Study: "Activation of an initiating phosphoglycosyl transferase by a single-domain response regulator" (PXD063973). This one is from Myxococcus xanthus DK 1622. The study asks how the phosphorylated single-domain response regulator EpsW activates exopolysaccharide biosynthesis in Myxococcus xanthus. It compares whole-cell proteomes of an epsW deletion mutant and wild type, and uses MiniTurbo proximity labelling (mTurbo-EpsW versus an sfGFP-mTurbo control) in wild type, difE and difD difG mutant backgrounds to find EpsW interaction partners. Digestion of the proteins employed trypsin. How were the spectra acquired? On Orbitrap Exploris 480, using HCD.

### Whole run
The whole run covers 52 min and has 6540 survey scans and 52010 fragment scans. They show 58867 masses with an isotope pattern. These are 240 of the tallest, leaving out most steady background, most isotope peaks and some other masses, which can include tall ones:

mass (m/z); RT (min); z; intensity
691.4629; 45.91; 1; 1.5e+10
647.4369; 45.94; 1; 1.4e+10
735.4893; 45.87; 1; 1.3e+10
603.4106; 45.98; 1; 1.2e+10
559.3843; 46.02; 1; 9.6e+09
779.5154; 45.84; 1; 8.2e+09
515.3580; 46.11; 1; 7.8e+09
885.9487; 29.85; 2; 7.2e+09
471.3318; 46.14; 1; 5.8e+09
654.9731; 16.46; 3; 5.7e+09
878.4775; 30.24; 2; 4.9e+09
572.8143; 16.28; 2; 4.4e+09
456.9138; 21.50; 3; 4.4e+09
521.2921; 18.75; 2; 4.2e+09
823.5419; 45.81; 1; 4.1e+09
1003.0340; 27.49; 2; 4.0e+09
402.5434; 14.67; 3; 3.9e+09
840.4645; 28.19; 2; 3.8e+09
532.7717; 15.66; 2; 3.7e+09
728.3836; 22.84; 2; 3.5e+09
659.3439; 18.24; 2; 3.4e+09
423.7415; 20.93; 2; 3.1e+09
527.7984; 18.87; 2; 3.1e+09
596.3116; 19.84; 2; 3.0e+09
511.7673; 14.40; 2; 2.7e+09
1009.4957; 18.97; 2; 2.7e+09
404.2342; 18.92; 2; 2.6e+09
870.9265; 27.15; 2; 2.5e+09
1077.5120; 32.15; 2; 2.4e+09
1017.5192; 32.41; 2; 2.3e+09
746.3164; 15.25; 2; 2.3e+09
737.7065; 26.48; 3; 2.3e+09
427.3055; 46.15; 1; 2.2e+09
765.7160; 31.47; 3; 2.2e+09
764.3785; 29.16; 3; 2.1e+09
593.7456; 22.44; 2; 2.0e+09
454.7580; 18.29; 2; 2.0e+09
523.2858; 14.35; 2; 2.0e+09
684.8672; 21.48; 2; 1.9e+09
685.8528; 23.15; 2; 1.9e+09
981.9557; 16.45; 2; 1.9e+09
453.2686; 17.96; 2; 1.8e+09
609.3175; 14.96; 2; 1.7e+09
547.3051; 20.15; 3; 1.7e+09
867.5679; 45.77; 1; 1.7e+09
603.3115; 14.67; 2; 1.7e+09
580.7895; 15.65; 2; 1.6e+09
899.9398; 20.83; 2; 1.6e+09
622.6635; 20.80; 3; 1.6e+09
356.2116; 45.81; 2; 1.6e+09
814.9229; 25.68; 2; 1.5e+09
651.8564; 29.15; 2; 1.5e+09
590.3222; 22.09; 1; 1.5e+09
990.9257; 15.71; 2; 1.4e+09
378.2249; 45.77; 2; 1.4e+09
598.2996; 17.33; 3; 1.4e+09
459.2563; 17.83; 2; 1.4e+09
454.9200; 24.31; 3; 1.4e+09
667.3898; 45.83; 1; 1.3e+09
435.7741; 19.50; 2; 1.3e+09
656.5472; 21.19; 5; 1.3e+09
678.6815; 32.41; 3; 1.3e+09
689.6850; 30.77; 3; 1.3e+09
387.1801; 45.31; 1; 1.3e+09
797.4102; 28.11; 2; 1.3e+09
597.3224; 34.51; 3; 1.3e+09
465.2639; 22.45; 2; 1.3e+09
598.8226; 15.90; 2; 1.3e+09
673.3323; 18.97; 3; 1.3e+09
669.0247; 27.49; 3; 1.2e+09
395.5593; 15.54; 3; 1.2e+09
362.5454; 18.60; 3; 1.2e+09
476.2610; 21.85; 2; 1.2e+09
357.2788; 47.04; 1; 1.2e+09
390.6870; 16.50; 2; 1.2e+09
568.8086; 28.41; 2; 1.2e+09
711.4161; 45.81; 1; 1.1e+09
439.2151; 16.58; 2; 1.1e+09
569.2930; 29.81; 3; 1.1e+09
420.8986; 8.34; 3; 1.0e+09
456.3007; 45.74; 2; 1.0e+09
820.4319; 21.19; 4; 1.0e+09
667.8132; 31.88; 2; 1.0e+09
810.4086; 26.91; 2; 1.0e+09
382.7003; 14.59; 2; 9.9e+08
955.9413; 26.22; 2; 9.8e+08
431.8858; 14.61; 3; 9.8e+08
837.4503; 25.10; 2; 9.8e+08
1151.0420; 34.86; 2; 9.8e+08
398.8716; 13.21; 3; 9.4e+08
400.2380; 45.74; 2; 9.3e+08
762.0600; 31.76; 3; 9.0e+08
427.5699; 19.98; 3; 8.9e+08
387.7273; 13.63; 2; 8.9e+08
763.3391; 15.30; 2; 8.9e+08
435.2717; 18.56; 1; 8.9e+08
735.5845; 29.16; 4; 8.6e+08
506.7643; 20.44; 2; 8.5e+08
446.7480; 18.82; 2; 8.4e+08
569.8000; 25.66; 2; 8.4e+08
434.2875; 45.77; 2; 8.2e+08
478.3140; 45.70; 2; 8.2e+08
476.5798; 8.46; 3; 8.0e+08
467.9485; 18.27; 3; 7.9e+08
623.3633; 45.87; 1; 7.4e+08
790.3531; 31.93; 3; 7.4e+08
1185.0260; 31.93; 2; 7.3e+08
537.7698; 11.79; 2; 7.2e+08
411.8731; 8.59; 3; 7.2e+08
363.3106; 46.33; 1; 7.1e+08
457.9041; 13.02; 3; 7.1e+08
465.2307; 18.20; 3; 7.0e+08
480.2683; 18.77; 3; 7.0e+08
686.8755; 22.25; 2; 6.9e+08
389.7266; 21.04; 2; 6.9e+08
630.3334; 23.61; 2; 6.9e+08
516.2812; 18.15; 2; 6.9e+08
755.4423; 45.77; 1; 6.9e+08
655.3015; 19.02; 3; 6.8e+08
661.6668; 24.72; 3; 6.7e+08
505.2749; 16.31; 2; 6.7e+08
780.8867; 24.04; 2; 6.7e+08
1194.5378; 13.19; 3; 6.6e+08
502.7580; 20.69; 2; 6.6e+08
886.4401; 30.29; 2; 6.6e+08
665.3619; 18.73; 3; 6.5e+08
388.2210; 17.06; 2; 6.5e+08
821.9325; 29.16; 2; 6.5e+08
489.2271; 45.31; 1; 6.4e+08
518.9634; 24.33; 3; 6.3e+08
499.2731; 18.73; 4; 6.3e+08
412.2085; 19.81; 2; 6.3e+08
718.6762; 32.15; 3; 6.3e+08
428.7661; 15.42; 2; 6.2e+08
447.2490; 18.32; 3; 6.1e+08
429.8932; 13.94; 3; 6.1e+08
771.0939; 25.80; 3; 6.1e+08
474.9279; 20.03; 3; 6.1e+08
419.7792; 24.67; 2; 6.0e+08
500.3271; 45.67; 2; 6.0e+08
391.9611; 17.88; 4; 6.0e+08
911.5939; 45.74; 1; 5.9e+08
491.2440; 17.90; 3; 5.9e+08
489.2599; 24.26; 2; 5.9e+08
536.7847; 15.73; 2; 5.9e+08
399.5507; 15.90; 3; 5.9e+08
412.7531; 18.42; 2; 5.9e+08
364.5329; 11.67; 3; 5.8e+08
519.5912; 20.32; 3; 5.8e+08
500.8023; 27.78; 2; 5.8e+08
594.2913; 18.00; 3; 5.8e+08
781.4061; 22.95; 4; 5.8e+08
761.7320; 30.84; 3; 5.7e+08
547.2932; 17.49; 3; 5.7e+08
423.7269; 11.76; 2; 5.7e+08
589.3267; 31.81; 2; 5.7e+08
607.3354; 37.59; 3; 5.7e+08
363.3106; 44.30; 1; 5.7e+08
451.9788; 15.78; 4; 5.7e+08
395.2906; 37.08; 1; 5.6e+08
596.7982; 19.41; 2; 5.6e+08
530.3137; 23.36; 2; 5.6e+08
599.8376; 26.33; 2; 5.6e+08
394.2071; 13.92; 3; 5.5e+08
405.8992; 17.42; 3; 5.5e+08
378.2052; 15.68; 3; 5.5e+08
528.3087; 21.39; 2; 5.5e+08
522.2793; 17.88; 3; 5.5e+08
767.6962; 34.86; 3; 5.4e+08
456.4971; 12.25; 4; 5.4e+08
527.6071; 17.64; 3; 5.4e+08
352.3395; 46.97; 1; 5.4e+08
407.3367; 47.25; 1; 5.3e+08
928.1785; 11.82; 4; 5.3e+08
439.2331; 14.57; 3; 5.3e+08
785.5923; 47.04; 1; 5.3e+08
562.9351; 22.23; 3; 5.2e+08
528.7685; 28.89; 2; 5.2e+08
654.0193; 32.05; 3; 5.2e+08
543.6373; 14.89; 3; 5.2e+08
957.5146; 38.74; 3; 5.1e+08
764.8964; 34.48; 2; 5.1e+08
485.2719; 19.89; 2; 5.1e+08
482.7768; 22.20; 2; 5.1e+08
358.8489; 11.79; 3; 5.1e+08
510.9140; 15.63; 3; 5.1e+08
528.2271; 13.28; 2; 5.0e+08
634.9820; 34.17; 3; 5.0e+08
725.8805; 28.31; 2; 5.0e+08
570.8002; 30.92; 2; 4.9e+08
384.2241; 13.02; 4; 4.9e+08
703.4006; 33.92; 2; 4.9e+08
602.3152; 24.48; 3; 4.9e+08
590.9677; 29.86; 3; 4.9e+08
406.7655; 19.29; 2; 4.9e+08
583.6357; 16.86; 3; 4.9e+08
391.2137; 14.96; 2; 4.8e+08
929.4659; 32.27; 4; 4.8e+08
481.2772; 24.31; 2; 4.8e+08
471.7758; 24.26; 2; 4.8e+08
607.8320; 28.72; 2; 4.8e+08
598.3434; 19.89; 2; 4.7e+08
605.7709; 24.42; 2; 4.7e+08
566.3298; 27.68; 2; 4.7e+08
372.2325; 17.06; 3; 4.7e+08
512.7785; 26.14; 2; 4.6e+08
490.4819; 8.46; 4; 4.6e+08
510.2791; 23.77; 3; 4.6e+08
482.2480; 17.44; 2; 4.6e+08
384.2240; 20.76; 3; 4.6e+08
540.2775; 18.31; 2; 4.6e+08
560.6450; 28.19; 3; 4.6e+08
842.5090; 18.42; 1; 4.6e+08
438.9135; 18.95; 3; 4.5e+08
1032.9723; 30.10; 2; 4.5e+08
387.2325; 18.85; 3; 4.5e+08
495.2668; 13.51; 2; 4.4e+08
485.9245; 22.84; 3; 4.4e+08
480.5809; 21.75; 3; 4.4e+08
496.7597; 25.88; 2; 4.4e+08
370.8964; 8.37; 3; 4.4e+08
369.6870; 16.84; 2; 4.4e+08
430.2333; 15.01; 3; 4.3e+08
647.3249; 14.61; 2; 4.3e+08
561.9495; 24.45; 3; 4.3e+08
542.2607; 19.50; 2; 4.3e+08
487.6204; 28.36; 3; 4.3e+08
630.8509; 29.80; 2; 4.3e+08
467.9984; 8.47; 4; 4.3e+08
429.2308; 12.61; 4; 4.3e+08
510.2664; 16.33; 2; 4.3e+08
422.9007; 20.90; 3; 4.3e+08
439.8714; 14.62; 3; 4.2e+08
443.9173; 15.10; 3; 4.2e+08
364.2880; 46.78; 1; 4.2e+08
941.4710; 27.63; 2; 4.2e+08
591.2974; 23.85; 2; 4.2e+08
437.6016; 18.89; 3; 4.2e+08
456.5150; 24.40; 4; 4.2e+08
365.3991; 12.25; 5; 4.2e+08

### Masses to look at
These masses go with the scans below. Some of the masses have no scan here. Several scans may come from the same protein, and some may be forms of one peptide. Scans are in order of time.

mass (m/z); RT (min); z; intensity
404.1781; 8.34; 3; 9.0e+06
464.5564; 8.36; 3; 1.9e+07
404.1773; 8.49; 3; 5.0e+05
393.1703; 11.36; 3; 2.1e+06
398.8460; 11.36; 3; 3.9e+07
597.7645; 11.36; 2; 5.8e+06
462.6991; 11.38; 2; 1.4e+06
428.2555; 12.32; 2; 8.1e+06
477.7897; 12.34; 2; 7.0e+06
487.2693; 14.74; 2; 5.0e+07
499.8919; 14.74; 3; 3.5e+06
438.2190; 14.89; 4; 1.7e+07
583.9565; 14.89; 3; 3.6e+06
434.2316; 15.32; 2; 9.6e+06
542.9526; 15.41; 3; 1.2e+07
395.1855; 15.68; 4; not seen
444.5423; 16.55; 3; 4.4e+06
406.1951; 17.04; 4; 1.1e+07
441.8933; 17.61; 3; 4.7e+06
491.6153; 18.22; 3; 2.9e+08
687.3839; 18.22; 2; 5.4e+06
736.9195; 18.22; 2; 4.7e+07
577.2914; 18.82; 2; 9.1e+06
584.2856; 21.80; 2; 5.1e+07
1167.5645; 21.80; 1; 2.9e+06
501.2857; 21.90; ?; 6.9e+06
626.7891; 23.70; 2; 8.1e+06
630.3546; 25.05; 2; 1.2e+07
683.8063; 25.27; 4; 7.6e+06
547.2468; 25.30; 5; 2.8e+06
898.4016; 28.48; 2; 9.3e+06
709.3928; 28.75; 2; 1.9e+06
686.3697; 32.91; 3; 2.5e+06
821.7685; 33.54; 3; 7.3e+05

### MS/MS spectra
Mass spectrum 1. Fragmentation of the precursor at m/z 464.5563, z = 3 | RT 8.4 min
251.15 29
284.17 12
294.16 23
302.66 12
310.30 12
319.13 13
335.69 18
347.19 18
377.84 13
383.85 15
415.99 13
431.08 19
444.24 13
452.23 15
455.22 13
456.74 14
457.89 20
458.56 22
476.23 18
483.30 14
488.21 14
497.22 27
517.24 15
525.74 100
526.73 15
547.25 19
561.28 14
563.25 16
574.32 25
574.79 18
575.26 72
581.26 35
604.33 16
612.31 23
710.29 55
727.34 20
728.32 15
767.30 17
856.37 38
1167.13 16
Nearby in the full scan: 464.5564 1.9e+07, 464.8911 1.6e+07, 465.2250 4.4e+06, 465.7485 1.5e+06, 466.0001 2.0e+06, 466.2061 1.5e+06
Rank 1: EIVGHEN(+0.98)GGDVHK (99%)
Fragment matches: 284.17 = y2 | 383.85 = y11+++ | 458.56 = precursor-H2O+++ | 488.21 = y9-H2O++ | 497.22 = y9++ | 525.74 = y10++ | 575.26 = y11++ | 612.31 = y6 | 727.34 = y7 | 856.37 = y8

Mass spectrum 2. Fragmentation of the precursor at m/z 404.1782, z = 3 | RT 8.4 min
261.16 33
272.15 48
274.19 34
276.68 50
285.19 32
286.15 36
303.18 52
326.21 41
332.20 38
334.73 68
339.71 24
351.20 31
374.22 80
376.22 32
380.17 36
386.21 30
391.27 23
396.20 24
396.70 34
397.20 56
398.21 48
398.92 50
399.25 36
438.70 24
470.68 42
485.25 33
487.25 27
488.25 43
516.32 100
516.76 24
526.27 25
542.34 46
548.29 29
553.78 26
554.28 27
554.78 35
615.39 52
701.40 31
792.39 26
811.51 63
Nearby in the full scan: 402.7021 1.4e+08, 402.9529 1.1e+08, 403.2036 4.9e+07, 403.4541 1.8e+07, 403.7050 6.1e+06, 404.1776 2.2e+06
Rank 1: GNVDMDM(+15.99)KER (35%); else GNVDM(+15.99)DMKER (25%); else none of these (40%)
Fragment matches, assuming the first: 286.15 = y2-H2O

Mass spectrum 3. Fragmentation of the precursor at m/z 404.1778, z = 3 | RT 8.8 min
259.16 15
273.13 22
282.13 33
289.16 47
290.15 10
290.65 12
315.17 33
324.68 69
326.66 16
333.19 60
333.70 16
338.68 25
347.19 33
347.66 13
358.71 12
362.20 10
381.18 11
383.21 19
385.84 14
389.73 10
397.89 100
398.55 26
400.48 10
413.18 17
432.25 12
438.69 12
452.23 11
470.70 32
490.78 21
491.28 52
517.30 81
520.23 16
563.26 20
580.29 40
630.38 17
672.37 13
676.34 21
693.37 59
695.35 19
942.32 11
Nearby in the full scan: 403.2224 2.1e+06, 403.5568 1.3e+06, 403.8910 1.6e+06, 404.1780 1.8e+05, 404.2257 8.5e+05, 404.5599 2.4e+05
Rank 1: GNVDMDM(+15.99)KER (90%)
Fragment matches: 290.15 = y4++ | 347.66 = y5++ | 413.18 = y6++ | 432.25 = y3 | 438.69 = y7-CH4SO++ | 470.70 = y7++ | 520.23 = y8++

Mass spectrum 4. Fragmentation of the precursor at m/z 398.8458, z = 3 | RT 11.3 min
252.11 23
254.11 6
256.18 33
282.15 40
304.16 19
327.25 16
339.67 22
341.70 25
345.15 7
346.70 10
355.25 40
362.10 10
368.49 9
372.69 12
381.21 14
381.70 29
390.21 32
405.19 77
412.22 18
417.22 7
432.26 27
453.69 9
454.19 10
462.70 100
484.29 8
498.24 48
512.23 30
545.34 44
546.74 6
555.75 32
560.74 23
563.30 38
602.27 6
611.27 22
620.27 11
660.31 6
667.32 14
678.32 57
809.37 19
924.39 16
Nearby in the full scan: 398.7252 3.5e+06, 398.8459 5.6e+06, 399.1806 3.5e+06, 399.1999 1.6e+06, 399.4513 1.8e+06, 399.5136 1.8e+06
Against scan 3, this peptide measures about 16.00 Da lighter. Shared peaks include scan 3's y3. Shifted by that mass, divided by the ion's charge: scan 3's y4++ to 282.15, y5++ to 339.67, y6++ to 405.19, y7++ to 462.70, y8++ to 512.23.
Rank 1: GNVDMDMKER (99%)
Fragment matches: 254.11 = b3-NH3 | 282.15 = y4++ | 304.16 = y2 | 339.67 = y5++ | 362.10 = internal DMD | 405.19 = y6++ | 432.26 = y3 | 453.69 = y7-H2O++ | 454.19 = y7-NH3++ | 462.70 = y7++ | 512.23 = y8++ | 560.74 = y9-NH3++ | 563.30 = y4 | 660.31 = y5-H2O | 678.32 = y5 | 809.37 = y6 | 924.39 = y7

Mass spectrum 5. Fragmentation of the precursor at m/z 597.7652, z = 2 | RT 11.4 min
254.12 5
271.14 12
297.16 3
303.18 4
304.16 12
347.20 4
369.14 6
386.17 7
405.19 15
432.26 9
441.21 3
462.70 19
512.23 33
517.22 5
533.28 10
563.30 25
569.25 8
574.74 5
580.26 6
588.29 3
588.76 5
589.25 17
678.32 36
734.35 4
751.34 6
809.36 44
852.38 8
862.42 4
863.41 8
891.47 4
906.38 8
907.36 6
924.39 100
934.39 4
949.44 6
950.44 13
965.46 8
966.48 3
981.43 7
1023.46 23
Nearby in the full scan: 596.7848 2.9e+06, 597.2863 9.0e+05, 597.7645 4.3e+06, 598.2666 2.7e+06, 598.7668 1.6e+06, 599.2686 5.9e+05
The same neutral mass as scan 4, at another charge and at about the same time. The peaks in common include scan 4's y3, y4, y5, y6, y6++, y7, y7++ and y8++.
Rank 1: GNVDMDMKER (99%)
Fragment matches: 254.12 = b3-NH3 | 271.14 = b3 | 304.16 = y2 | 369.14 = b4-NH3 | 386.17 = b4 | 405.19 = y6++ | 432.26 = y3 | 462.70 = y7++ | 512.23 = y8++ | 563.30 = y4 | 569.25 = y9++ | 588.76 = precursor-H2O++ | 589.25 = precursor-NH3++ | 678.32 = y5 | 809.36 = y6 | 906.38 = y7-H2O | 907.36 = y7-NH3 | 924.39 = y7 | 1023.46 = y8

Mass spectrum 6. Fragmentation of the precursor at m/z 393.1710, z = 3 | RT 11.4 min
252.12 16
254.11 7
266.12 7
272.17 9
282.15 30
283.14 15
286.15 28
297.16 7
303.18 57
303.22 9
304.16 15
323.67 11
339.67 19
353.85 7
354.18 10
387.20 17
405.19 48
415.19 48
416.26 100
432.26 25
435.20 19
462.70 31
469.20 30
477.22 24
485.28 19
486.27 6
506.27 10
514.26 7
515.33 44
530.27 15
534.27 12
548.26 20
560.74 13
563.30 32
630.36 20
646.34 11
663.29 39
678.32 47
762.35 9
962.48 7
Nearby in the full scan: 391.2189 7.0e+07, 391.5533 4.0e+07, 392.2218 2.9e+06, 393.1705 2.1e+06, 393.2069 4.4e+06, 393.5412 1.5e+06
Against scan 4, this peptide measures about 17.02 Da lighter. The peaks in common include scan 4's y2, y3, y4, y4++, y5, y5++, y6++ and y7++.
Rank 1: GN(-17.03)VDMDMKER (75%); else none of these (25%)
Fragment matches: 254.11 = b3 | 282.15 = y4++ | 286.15 = y2-H2O | 304.16 = y2 | 339.67 = y5++ | 405.19 = y6++ | 432.26 = y3 | 462.70 = y7++ | 560.74 = y9++ | 563.30 = y4 | 678.32 = y5

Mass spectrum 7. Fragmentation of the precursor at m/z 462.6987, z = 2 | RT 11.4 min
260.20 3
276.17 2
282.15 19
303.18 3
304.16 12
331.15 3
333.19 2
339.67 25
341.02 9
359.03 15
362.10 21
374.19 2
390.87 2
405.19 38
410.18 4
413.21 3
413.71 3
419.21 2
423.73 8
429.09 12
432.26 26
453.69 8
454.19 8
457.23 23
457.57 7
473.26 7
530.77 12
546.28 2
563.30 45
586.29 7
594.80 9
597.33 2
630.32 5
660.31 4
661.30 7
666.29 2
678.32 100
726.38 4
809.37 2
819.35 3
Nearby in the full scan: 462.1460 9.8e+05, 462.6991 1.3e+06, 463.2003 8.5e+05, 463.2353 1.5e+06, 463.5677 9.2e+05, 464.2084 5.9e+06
Relative to scan 4, the neutral mass is about 270.13 Da lighter. The two peak together, so the shorter may have broken off the longer in the ion source. Recurring here: that scan's y2, y3, y4, y4++, y5, y5++, y6 and y6++.
Rank 1: DMDMKER (99%)
Fragment matches: 282.15 = y4++ | 304.16 = y2 | 331.15 = y5-NH3++ | 339.67 = y5++ | 362.10 = b3 | 405.19 = y6++ | 432.26 = y3 | 453.69 = precursor-H2O++ | 454.19 = precursor-NH3++ | 563.30 = y4 | 660.31 = y5-H2O | 661.30 = y5-NH3 | 678.32 = y5 | 809.37 = y6

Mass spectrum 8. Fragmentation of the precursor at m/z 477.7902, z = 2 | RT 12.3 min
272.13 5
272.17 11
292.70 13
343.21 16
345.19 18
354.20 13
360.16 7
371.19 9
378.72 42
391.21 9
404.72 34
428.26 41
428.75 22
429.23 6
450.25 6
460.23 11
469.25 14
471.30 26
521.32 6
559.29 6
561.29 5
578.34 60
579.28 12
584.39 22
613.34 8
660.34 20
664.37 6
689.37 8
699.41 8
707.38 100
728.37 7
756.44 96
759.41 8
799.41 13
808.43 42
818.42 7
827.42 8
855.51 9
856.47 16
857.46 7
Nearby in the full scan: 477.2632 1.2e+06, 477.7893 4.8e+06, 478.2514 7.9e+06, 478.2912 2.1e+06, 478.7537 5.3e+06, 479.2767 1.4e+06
Rank 1: VVGDIKAPR (99%)
Fragment matches: 272.17 = y2 | 292.70 = y5++ | 343.21 = y3 | 371.19 = b4 | 378.72 = y7++ | 428.26 = y8++ | 471.30 = y4 | 584.39 = y5 | 699.41 = y6 | 756.44 = y7

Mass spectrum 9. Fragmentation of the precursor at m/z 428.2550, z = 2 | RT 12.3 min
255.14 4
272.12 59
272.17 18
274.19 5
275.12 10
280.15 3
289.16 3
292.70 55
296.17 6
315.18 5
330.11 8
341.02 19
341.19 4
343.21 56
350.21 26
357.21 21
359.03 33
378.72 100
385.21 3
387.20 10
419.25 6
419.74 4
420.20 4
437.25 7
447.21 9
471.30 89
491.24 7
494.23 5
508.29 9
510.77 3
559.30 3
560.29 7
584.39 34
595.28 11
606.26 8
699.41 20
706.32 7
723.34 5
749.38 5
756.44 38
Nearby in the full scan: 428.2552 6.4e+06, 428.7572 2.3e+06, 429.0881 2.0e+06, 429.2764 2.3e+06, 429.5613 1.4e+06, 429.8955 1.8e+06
Compared with scan 8, this peptide measures about 99.07 Da lighter. The two peak together, so the shorter may have broken off the longer in the ion source. The peaks in common include scan 8's y2, y3, y4, y5, y5++, y6, y7 and y7++. Shifted by that mass: that scan's b4 to 272.12 (b3 here).
Rank 1: VGDIKAPR (99%)
Fragment matches: 255.14 = y2-NH3 | 272.12 = b3 | 272.17 = y2 | 292.70 = y5++ | 343.21 = y3 | 350.21 = y6++ | 357.21 = a4 | 378.72 = y7++ | 385.21 = b4 | 419.25 = precursor-H2O++ | 419.74 = precursor-NH3++ | 471.30 = y4 | 584.39 = y5 | 699.41 = y6 | 756.44 = y7

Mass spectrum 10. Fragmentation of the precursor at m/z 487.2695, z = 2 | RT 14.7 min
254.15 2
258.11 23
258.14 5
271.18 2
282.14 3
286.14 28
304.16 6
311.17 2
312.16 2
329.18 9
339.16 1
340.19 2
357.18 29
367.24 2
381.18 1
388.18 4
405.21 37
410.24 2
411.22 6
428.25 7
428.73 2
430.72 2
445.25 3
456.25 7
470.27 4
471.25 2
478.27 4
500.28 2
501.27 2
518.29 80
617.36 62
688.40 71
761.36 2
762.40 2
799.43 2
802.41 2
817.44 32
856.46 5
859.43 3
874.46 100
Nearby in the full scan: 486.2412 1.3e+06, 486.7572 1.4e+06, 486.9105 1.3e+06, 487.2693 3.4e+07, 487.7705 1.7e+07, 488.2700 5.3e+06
Rank 1: VGEAVITER (99%)
Fragment matches: 258.11 = internal GEA | 258.14 = a3 | 286.14 = b3 | 304.16 = y2 | 329.18 = a4 | 339.16 = b4-H2O | 357.18 = b4 | 388.18 = y3-NH3 | 405.21 = y3 | 428.25 = a5 | 428.73 = y8-H2O++ | 456.25 = b5 | 478.27 = precursor-H2O++ | 500.28 = y4-H2O | 501.27 = y4-NH3 | 518.29 = y4 | 617.36 = y5 | 688.40 = y6 | 799.43 = b8 | 817.44 = y7 | 856.46 = y8-H2O | 874.46 = y8

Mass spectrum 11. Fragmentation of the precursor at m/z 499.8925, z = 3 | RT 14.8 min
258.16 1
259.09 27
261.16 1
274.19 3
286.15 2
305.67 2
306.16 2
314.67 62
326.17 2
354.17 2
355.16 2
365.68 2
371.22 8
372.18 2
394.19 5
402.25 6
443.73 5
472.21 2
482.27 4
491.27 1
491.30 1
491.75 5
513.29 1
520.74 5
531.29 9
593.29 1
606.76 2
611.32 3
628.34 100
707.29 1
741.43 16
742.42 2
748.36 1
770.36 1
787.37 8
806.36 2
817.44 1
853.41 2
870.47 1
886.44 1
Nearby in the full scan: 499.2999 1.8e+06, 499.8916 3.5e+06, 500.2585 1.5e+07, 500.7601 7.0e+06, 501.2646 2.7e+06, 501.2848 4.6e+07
Rank 1: VWGDPHVDESDGGK (90%)
Fragment matches: 258.16 = a2 | 261.16 = y3 | 286.15 = b2 | 472.21 = y9++ | 520.74 = y10++ | 606.76 = y12++ | 707.29 = y7 | 806.36 = y8
Probably mixed in: EELPEQVR, charge 2, m/z 500.26; its peaks: 259.09 = b2 | 274.19 = y2 | 372.18 = b3 | 402.25 = y3 | 531.29 = y4 | 628.34 = y5 | 741.43 = y6 | 870.47 = y7

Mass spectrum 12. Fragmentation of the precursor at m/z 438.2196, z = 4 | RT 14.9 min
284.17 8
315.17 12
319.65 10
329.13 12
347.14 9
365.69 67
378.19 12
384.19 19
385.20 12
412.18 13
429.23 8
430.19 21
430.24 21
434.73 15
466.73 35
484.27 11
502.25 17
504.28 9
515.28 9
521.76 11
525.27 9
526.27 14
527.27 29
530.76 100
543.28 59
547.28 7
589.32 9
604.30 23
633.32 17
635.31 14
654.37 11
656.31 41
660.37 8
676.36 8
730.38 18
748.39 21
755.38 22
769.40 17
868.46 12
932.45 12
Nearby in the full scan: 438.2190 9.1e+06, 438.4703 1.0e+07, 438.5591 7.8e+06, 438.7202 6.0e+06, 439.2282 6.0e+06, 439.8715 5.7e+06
Rank 1: KADDLFGAYDKNQHK (99%)
Fragment matches: 284.17 = y2 | 315.17 = b3 | 385.20 = y6++ | 412.18 = b4-H2O | 430.19 = b4 | 466.73 = y7++ | 502.25 = y8++ | 515.28 = a5 | 521.76 = y9-H2O++ | 525.27 = b5-H2O | 526.27 = y4 | 530.76 = y9++ | 543.28 = b5 | 604.30 = y10++ | 654.37 = y5 | 769.40 = y6
Probably mixed in: C(+57.02)SVVLVEGSHAR, charge 3, m/z 438.56; its peaks: 347.14 = b3 | 527.27 = y5 | 656.31 = y6 | 755.38 = y7 | 868.46 = y8

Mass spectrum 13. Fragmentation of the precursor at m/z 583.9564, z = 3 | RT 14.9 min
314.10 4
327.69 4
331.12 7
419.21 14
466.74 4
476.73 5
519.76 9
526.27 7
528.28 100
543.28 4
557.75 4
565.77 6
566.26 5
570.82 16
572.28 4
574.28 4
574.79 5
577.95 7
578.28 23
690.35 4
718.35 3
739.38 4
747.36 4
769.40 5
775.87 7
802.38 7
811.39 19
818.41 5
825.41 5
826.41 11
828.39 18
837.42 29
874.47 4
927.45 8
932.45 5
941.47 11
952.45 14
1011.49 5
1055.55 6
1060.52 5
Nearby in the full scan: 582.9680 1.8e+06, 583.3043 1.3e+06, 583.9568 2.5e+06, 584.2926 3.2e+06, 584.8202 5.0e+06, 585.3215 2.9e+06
Same neutral mass as scan 12, in a different charge state and at about the same time. Shared peaks include that scan's b5, y4, y6 and y7++.
Rank 1: KADDLFGAYDKNQHK (99%)
Fragment matches: 327.69 = y5++ | 466.74 = y7++ | 526.27 = y4 | 543.28 = b5 | 577.95 = precursor-H2O+++ | 578.28 = precursor-NH3+++ | 690.35 = b6 | 718.35 = y12++ | 747.36 = b7 | 769.40 = y6 | 775.87 = y13++ | 802.38 = b14++ | 811.39 = y14++ | 818.41 = b8 | 932.45 = y7 | 1060.52 = y9

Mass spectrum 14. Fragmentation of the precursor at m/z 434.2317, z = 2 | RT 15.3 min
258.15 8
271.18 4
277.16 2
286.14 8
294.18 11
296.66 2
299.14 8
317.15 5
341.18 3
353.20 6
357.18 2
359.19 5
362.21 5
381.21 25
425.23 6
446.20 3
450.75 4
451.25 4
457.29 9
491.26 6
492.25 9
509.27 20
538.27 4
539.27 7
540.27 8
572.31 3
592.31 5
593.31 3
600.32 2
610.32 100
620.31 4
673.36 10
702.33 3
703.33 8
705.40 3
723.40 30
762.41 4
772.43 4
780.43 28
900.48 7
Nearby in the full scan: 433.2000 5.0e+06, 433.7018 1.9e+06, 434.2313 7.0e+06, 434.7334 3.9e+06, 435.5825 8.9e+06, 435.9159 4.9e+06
Rank 1: SGLTQSFK (99%)
Fragment matches: 258.15 = b3 | 277.16 = y2-NH3 | 294.18 = y2 | 296.66 = y5-H2O++ | 299.14 = internal TQS-H2O | 317.15 = internal TQS | 341.18 = b4-H2O | 353.20 = y6-H2O++ | 359.19 = b4 | 362.21 = y6++ | 381.21 = y3 | 425.23 = precursor-H2O++ | 491.26 = y4-H2O | 492.25 = y4-NH3 | 509.27 = y4 | 592.31 = y5-H2O | 610.32 = y5 | 723.40 = y6 | 762.41 = y7-H2O | 780.43 = y7

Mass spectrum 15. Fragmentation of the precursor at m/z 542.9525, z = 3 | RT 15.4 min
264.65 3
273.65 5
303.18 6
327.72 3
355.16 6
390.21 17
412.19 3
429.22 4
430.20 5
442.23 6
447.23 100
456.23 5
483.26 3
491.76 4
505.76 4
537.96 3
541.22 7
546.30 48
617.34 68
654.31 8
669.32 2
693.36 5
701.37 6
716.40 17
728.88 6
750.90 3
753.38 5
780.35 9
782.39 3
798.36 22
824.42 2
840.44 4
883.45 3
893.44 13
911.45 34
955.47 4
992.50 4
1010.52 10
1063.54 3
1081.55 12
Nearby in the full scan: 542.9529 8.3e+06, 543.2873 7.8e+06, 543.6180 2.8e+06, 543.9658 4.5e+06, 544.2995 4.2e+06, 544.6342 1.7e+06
Rank 1: YVPEKVLTNADVEK, carrying a sodium ion in place of a proton (+21.982 Da) at an undetermined site (30%); else none of these (70%)
Fragment matches: 456.23 = y8++ | 505.76 = y9++ | 617.34 = b5 | 716.40 = b6 | 780.35 = y7-H2O | 798.36 = y7 | 893.44 = y8-H2O | 911.45 = y8 | 992.50 = y9-H2O | 1010.52 = y9

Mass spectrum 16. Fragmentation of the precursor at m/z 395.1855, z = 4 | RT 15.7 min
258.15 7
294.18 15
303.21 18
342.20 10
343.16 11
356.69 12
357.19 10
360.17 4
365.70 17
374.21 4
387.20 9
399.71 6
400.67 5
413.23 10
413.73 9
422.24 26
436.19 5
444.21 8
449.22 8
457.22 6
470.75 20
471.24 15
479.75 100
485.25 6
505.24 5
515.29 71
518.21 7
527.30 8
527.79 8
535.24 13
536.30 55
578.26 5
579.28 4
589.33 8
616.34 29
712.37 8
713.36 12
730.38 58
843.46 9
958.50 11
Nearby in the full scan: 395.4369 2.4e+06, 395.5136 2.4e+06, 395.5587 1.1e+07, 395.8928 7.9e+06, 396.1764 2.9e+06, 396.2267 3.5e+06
Rank 1: PHVDESDGGKFDFK (75%); else none of these (25%)
Fragment matches: 294.18 = y2 | 399.71 = y7++ | 449.22 = b4 | 457.22 = y8++ | 578.26 = b5

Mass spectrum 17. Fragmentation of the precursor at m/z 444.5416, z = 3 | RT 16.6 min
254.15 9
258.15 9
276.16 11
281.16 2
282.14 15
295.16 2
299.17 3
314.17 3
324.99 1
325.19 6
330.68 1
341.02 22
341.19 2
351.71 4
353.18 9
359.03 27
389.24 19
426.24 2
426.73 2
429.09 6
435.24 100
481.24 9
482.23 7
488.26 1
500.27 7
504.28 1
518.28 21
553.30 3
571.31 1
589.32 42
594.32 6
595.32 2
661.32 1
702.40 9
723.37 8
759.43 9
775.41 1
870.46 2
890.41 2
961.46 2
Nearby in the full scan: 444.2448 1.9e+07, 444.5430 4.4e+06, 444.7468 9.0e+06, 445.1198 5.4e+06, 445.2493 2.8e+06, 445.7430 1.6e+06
Rank 1: GQNAADWTFHGK (80%); else none of these (20%)
Fragment matches: 295.16 = y5++ | 341.19 = y3 | 481.24 = y8++ | 488.26 = y4 | 571.31 = y5-H2O | 589.32 = y5 | 775.41 = y6 | 890.41 = y7 | 961.46 = y8

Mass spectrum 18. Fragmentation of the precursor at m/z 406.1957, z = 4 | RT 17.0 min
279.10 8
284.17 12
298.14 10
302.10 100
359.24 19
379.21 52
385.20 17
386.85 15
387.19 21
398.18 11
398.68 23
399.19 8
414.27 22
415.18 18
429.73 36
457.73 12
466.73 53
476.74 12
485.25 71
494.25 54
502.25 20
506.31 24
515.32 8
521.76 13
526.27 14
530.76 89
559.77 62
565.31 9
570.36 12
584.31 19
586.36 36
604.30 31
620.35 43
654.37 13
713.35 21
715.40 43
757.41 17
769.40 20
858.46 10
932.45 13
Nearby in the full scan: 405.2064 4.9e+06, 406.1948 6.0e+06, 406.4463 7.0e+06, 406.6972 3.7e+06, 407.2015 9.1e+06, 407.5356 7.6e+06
Compared with scan 13, this peptide measures about 128.09 Da lighter. The peaks in common include scan 13's y4, y6 and y7++. Moved by the same mass: scan 13's b5 to 415.18 (b4 here).
Rank 1: ADDLFGAYDKNQHK (99%)
Fragment matches: 284.17 = y2 | 302.10 = b3 | 385.20 = y6++ | 387.19 = a4 | 415.18 = b4 | 457.73 = y7-H2O++ | 466.73 = y7++ | 502.25 = y8++ | 521.76 = y9-H2O++ | 526.27 = y4 | 530.76 = y9++ | 604.30 = y10++ | 654.37 = y5 | 769.40 = y6

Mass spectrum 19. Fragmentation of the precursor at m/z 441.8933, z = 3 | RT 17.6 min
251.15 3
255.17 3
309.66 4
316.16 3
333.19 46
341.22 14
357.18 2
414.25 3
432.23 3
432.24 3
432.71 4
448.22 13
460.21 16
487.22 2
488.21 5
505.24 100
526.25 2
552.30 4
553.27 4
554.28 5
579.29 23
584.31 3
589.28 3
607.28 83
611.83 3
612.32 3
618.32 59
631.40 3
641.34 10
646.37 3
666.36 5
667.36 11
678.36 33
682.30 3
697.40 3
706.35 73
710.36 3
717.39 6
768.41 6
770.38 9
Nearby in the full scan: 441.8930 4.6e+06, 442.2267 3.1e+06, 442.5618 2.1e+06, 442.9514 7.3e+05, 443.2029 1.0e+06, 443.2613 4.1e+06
Rank 1: RDTSFVLGDGTR (99%)
Fragment matches: 309.66 = y6++ | 316.16 = y3-NH3 | 333.19 = y3 | 448.22 = y4 | 460.21 = b4 | 487.22 = y5-H2O | 488.21 = y5-NH3 | 505.24 = y5 | 579.29 = a5 | 589.28 = b5-H2O | 607.28 = b5 | 618.32 = y6 | 678.36 = a6 | 706.35 = b6 | 717.39 = y7

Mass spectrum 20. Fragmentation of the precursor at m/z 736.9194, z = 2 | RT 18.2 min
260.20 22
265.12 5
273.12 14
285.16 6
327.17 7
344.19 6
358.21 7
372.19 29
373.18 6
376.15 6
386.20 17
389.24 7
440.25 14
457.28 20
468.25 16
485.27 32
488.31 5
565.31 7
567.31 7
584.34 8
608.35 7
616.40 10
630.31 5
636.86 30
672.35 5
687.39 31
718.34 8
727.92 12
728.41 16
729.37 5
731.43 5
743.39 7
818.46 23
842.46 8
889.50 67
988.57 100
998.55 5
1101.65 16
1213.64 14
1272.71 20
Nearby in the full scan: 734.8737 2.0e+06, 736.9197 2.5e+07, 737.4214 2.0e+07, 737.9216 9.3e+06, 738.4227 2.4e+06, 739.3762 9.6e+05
Rank 1: VTGNIVASDKVELK (99%)
Fragment matches: 260.20 = y2 | 273.12 = internal TGN | 285.16 = internal GNI | 344.19 = a4 | 372.19 = b4 | 386.20 = internal TGNI | 389.24 = y3 | 457.28 = a5 | 468.25 = b5-NH3 | 485.27 = b5 | 488.31 = y4 | 567.31 = b6-NH3 | 584.34 = b6 | 608.35 = y11++ | 616.40 = y5 | 636.86 = y12++ | 687.39 = y13++ | 727.92 = precursor-H2O++ | 728.41 = precursor-NH3++ | 731.43 = y6 | 818.46 = y7 | 889.50 = y8 | 988.57 = y9 | 1101.65 = y10 | 1213.64 = b12 | 1272.71 = y12

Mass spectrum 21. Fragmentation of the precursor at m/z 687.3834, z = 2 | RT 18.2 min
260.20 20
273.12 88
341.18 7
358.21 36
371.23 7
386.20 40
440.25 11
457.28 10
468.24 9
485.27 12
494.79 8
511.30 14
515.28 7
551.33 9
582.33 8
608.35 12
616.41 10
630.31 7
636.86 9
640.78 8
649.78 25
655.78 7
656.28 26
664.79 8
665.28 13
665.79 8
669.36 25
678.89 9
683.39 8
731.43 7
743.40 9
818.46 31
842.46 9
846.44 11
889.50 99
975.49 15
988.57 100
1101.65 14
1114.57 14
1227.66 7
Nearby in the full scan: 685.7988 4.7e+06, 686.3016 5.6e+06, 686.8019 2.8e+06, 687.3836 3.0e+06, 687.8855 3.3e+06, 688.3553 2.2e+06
Compared with scan 20, the neutral mass is about 99.07 Da lighter. The two peak together, so the shorter may have broken off the longer in the ion source. The peaks in common include that scan's y2, y6, y7, y8, y9, y10, y11++ and y12++. Moved by the same mass: scan 20's b4 to 273.12 (b3 here), b5 to 386.20 (b4 here), b6 to 485.27 (b5 here), b12 to 1114.57 (b11 here).
Rank 1: TGNIVASDKVELK (99%)
Fragment matches: 260.20 = y2 | 273.12 = b3 | 358.21 = a4 | 371.23 = y3-H2O | 386.20 = b4 | 457.28 = a5 | 468.24 = b5-NH3 | 485.27 = b5 | 494.79 = y9++ | 551.33 = y10++ | 608.35 = y11++ | 636.86 = y12++ | 731.43 = y6 | 818.46 = y7 | 889.50 = y8 | 988.57 = y9 | 1101.65 = y10 | 1114.57 = b11 | 1227.66 = b12

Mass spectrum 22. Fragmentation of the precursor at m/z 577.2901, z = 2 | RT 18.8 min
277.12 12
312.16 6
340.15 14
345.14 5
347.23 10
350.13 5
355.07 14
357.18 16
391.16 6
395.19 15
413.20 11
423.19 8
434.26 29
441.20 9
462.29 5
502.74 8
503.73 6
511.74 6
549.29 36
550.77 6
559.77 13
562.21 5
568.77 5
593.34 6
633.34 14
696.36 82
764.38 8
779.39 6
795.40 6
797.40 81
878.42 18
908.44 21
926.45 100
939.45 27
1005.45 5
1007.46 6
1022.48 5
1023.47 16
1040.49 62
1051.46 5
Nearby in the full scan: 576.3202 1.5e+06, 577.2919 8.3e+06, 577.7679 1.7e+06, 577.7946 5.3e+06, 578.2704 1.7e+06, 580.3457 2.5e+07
Rank 1: LNETFDSISK (99%)
Fragment matches: 340.15 = b3-NH3 | 345.14 = internal NET | 347.23 = y3 | 350.13 = internal FDS | 357.18 = b3 | 434.26 = y4 | 441.20 = b4-NH3 | 511.74 = y9-H2O++ | 549.29 = y5 | 568.77 = precursor-NH3++ | 696.36 = y6 | 779.39 = y7-H2O | 797.40 = y7 | 908.44 = y8-H2O | 926.45 = y8 | 1022.48 = y9-H2O | 1023.47 = y9-NH3 | 1040.49 = y9

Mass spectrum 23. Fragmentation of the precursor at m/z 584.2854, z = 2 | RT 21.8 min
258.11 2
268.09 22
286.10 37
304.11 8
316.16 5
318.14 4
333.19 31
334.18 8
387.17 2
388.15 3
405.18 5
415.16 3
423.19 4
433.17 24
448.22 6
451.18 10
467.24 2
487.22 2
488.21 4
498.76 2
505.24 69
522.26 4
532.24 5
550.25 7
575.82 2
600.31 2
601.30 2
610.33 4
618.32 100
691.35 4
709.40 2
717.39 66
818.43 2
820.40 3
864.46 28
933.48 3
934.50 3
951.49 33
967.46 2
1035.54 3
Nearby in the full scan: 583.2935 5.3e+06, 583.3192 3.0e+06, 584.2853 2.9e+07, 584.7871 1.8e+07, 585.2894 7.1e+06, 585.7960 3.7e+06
Against scan 19, the neutral mass is about 156.10 Da lighter. Recurring here: scan 19's y3, y4, y5, y6 and y7. Shifted by that mass: scan 19's b4 to 304.11 (b3 here), b5 to 451.18 (b4 here), b6 to 550.25 (b5 here).
Rank 1: DTSFVLGDGTR (99%)
Fragment matches: 286.10 = b3-H2O | 304.11 = b3 | 316.16 = y3-NH3 | 333.19 = y3 | 334.18 = internal SFV | 423.19 = a4 | 433.17 = b4-H2O | 448.22 = y4 | 451.18 = b4 | 467.24 = y9-H2O++ | 487.22 = y5-H2O | 488.21 = y5-NH3 | 505.24 = y5 | 522.26 = a5 | 532.24 = b5-H2O | 550.25 = b5 | 600.31 = y6-H2O | 601.30 = y6-NH3 | 618.32 = y6 | 717.39 = y7 | 864.46 = y8 | 933.48 = y9-H2O | 951.49 = y9

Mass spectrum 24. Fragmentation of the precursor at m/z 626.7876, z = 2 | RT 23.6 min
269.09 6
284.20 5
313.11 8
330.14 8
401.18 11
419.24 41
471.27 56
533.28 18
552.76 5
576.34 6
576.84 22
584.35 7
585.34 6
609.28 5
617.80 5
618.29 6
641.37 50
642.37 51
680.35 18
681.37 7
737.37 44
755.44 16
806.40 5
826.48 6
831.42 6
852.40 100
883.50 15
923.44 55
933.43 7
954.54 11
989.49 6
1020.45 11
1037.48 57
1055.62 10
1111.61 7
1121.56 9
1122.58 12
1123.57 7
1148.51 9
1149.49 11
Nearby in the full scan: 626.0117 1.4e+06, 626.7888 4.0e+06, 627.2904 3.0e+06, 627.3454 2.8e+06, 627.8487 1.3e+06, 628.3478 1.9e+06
Rank 1: NTNAN(+0.98)GFNPFR (99%)
Fragment matches: 313.11 = b3-NH3 | 330.14 = b3 | 401.18 = b4 | 419.24 = y3 | 533.28 = y4 | 680.35 = y5 | 737.37 = y6 | 852.40 = y7 | 923.44 = y8 | 1020.45 = y9-NH3 | 1037.48 = y9

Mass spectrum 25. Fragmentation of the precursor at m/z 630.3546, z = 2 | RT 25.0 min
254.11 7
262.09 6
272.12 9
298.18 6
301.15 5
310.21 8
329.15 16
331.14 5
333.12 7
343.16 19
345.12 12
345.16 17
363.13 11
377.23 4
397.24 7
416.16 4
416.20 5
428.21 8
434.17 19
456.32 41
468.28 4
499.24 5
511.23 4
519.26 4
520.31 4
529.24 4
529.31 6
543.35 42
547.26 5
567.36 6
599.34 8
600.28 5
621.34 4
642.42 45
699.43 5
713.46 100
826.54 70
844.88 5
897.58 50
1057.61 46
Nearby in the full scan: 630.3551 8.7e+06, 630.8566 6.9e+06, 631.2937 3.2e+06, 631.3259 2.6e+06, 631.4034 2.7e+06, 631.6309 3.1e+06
Rank 1: TTC(+57.02)ALAVSPLVK (99%)
Fragment matches: 262.09 = internal TC(+57.02) | 298.18 = internal SPL | 310.21 = internal PLV | 333.12 = internal TC(+57.02)A | 345.12 = b3-H2O | 345.16 = internal C(+57.02)AL | 363.13 = b3 | 397.24 = internal VSPL | 416.16 = b4-H2O | 416.20 = internal C(+57.02)ALA | 434.17 = b4 | 456.32 = y4 | 519.26 = a5 | 520.31 = y10-H2O++ | 529.31 = y10++ | 543.35 = y5 | 547.26 = b5 | 600.28 = b6-H2O | 621.34 = precursor-H2O++ | 642.42 = y6 | 713.46 = y7 | 826.54 = y8 | 897.58 = y9 | 1057.61 = y10

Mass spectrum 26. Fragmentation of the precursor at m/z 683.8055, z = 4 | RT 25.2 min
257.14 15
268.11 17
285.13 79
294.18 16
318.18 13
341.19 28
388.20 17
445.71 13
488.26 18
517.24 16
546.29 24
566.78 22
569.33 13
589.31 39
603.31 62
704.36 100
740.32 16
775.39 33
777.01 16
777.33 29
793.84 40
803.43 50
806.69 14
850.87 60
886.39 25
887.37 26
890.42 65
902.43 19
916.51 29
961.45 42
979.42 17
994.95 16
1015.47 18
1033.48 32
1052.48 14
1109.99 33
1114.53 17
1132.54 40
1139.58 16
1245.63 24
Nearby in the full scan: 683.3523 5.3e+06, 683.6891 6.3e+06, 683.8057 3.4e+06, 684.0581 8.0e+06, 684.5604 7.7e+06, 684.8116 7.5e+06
Rank 1: FHSNQSADVFHMGQNAADWTFHGK (90%)
Fragment matches: 257.14 = a2 | 285.13 = b2 | 341.19 = y3 | 388.20 = y6++ | 445.71 = y7++ | 488.26 = y4 | 589.31 = y5 | 775.39 = y6 | 793.84 = b14++ | 850.87 = b15++ | 886.39 = b16++ | 887.37 = b8 | 890.42 = y7 | 961.45 = y8 | 979.42 = b18++ | 1015.47 = y9-NH3

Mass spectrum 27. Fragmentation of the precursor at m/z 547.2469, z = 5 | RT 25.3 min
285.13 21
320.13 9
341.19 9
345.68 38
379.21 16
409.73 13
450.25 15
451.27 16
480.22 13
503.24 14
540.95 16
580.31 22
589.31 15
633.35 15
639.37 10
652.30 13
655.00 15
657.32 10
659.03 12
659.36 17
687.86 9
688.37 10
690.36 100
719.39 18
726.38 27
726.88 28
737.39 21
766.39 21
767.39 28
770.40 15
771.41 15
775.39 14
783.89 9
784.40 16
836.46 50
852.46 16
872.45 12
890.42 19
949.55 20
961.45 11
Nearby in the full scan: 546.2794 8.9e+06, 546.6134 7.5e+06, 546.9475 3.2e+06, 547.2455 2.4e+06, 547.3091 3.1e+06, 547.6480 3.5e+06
The same neutral mass as scan 26, in a different charge state and at about the same time. Shared peaks include scan 26's b2, y3, y5, y6, y7 and y8.
Rank 1: FHSNQSADVFHMGQNAADWTFHGK (90%)
Fragment matches: 285.13 = b2 | 341.19 = y3 | 589.31 = y5 | 775.39 = y6 | 890.42 = y7 | 961.45 = y8

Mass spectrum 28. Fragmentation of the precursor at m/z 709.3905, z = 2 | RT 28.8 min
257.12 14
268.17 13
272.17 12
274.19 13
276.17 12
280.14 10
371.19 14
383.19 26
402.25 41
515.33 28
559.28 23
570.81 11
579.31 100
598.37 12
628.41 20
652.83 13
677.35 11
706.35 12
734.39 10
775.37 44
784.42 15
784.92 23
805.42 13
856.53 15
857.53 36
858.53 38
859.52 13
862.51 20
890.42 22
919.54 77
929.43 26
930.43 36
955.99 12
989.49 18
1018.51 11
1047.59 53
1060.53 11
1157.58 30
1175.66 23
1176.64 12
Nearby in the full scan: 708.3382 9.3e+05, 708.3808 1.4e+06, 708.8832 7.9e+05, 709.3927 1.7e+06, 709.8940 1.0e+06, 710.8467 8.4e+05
Rank 1: LEQQGSFLLGAVR (99%)
Fragment matches: 274.19 = y2 | 371.19 = b3 | 402.25 = y4 | 515.33 = y5 | 628.41 = y6 | 862.51 = y8 | 919.54 = y9 | 1047.59 = y10 | 1175.66 = y11

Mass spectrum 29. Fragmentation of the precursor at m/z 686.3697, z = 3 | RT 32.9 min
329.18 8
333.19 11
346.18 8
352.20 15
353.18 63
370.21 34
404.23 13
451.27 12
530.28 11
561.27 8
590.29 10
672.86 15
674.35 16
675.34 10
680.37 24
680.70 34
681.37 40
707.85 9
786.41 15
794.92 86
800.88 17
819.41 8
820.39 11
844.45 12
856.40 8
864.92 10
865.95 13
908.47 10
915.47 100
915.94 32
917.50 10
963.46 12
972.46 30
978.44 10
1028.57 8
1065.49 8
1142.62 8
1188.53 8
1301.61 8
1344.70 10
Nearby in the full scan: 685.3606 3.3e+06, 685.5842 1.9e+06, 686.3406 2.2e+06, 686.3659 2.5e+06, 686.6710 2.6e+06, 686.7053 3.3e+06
Rank 1: QLQVPFTTNLPHPVYFR (90%)
Fragment matches: 329.18 = internal TNL | 346.18 = internal PFT | 352.20 = b3-H2O | 353.18 = b3-NH3 | 370.21 = b3 | 451.27 = b4-H2O | 561.27 = internal PFTTN | 672.86 = y11++ | 674.35 = internal PFTTNL | 680.37 = precursor-H2O+++ | 680.70 = precursor-NH3+++ | 681.37 = y5 | 786.41 = y13-NH3++ | 794.92 = y13++ | 844.45 = y14++ | 908.47 = y15++ | 915.47 = y7 | 1028.57 = y8 | 1142.62 = b10 | 1344.70 = y11

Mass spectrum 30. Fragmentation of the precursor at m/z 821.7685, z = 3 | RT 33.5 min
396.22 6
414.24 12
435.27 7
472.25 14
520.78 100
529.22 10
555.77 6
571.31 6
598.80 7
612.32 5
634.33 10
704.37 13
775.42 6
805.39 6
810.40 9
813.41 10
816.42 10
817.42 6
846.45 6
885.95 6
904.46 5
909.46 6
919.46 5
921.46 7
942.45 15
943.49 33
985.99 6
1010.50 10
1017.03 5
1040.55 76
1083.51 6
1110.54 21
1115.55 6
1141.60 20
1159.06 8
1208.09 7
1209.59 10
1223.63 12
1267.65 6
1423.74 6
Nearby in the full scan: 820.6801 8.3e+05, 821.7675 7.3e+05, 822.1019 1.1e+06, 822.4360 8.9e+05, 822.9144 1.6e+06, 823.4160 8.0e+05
Rank 1: AAGLTPSSGAEPALVTPPAAPGDFLR (90%)
Fragment matches: 396.22 = b5-H2O | 414.24 = b5 | 435.27 = y3 | 472.25 = y9++ | 520.78 = y10++ | 529.22 = internal PSSGAE | 571.31 = y11++ | 612.32 = y12-NH3++ | 704.37 = y6 | 775.42 = y7 | 813.41 = b10 | 846.45 = y8 | 942.45 = b11 | 943.49 = y9 | 1017.03 = y21-NH3++ | 1040.55 = y10 | 1110.54 = b13 | 1141.60 = y11 | 1223.63 = b14 | 1423.74 = b16

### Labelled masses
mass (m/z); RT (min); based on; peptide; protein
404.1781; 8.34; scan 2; GNVDMDM(+15.99)KER (only a guess); bacO, if the peptide is right
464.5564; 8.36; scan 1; EIVGHEN(+0.98)GGDVHK; DUF1521 domain-containing protein (Q1D9J5)
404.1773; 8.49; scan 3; GNVDMDM(+15.99)KER; bacO
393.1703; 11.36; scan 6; GN(-17.03)VDMDMKER (uncertain); bacO, if the peptide is right
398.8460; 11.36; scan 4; GNVDMDMKER; bacO
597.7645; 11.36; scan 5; GNVDMDMKER; bacO
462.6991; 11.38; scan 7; DMDMKER; bacO
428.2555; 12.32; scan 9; VGDIKAPR; bacO
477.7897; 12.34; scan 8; VVGDIKAPR; bacO
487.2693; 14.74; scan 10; VGEAVITER; DUF1521 domain-containing protein (Q1D9J5)
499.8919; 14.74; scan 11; VWGDPHVDESDGGK; DUF1521 domain-containing protein (Q1D9J5)
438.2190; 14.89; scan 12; KADDLFGAYDKNQHK; DUF1521 domain-containing protein (Q1D9J5)
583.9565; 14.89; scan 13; KADDLFGAYDKNQHK; DUF1521 domain-containing protein (Q1D9J5)
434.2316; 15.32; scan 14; SGLTQSFK; DUF1521 domain-containing protein (Q1D9J5)
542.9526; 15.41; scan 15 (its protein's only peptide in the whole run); YVPEKVLTNADVEK and a sodium ion in place of a proton (+21.982 Da), position not fixed by the fragments (only a guess); 3-oxoacyl-(Acyl-carrier-protein) synthase (Q1DFS6), if the peptide is right (rests on one peptide)
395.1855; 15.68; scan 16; PHVDESDGGKFDFK (uncertain); DUF1521 domain-containing protein (Q1D9J5), if the peptide is right
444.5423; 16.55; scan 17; GQNAADWTFHGK (uncertain); DUF1521 domain-containing protein (Q1D9J5), if the peptide is right
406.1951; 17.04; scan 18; ADDLFGAYDKNQHK; DUF1521 domain-containing protein (Q1D9J5)
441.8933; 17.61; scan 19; RDTSFVLGDGTR; DUF1521 domain-containing protein (Q1D9J5)
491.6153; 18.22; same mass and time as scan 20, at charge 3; VTGNIVASDKVELK; bacO
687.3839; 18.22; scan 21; TGNIVASDKVELK; bacO
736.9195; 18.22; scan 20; VTGNIVASDKVELK; bacO
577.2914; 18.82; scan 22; LNETFDSISK; DUF1521 domain-containing protein (Q1D9J5)
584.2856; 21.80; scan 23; DTSFVLGDGTR; DUF1521 domain-containing protein (Q1D9J5)
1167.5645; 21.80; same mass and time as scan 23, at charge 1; DTSFVLGDGTR; DUF1521 domain-containing protein (Q1D9J5)
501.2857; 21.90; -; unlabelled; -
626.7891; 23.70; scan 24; NTNAN(+0.98)GFNPFR; DUF1521 domain-containing protein (Q1D9J5)
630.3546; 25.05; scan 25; TTC(+57.02)ALAVSPLVK; Transcriptional regulator, AraC family (Q1DA86)
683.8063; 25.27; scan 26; FHSNQSADVFHMGQNAADWTFHGK; DUF1521 domain-containing protein (Q1D9J5)
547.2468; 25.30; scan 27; FHSNQSADVFHMGQNAADWTFHGK; DUF1521 domain-containing protein (Q1D9J5)
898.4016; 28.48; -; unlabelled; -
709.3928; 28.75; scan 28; LEQQGSFLLGAVR; Uncharacterized protein (Q1D8T5)
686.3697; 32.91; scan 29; QLQVPFTTNLPHPVYFR; Transcriptional regulator, AraC family (Q1DA86)
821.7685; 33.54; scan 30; AAGLTPSSGAEPALVTPPAAPGDFLR; Uncharacterized protein (Q1D8T5)

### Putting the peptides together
- Scans 1, 10, 11, 12, 13, 14, 18, 19, 22, 23, 24, 26 and 27: 11 peptides of DUF1521 domain-containing protein (MXAN_2458, Q1D9J5). These scans cover residues 136-149, 154-165, 218-263, 312-321 and 328-361 of its 388 residues. Scans 16 and 17 may belong here too.
- Scans 3, 4, 5, 7, 8, 9, 20 and 21: 6 peptides of Bactofilin BacO (bacO, Q1D3H1). These scans cover residues 80-93, 98-106 and 117-126 of its 126 residues. Scans 2 and 6 may belong here too.
- Scans 25 and 29: 2 peptides of Transcriptional regulator, AraC family (MXAN_2216, Q1DA86). These scans cover residues 4-20 and 99-110 of its 261 residues.
- Scans 28 and 30: 2 peptides of Uncharacterized protein (MXAN_2721, Q1D8T5). These scans cover residues 62-100 of its 307 residues.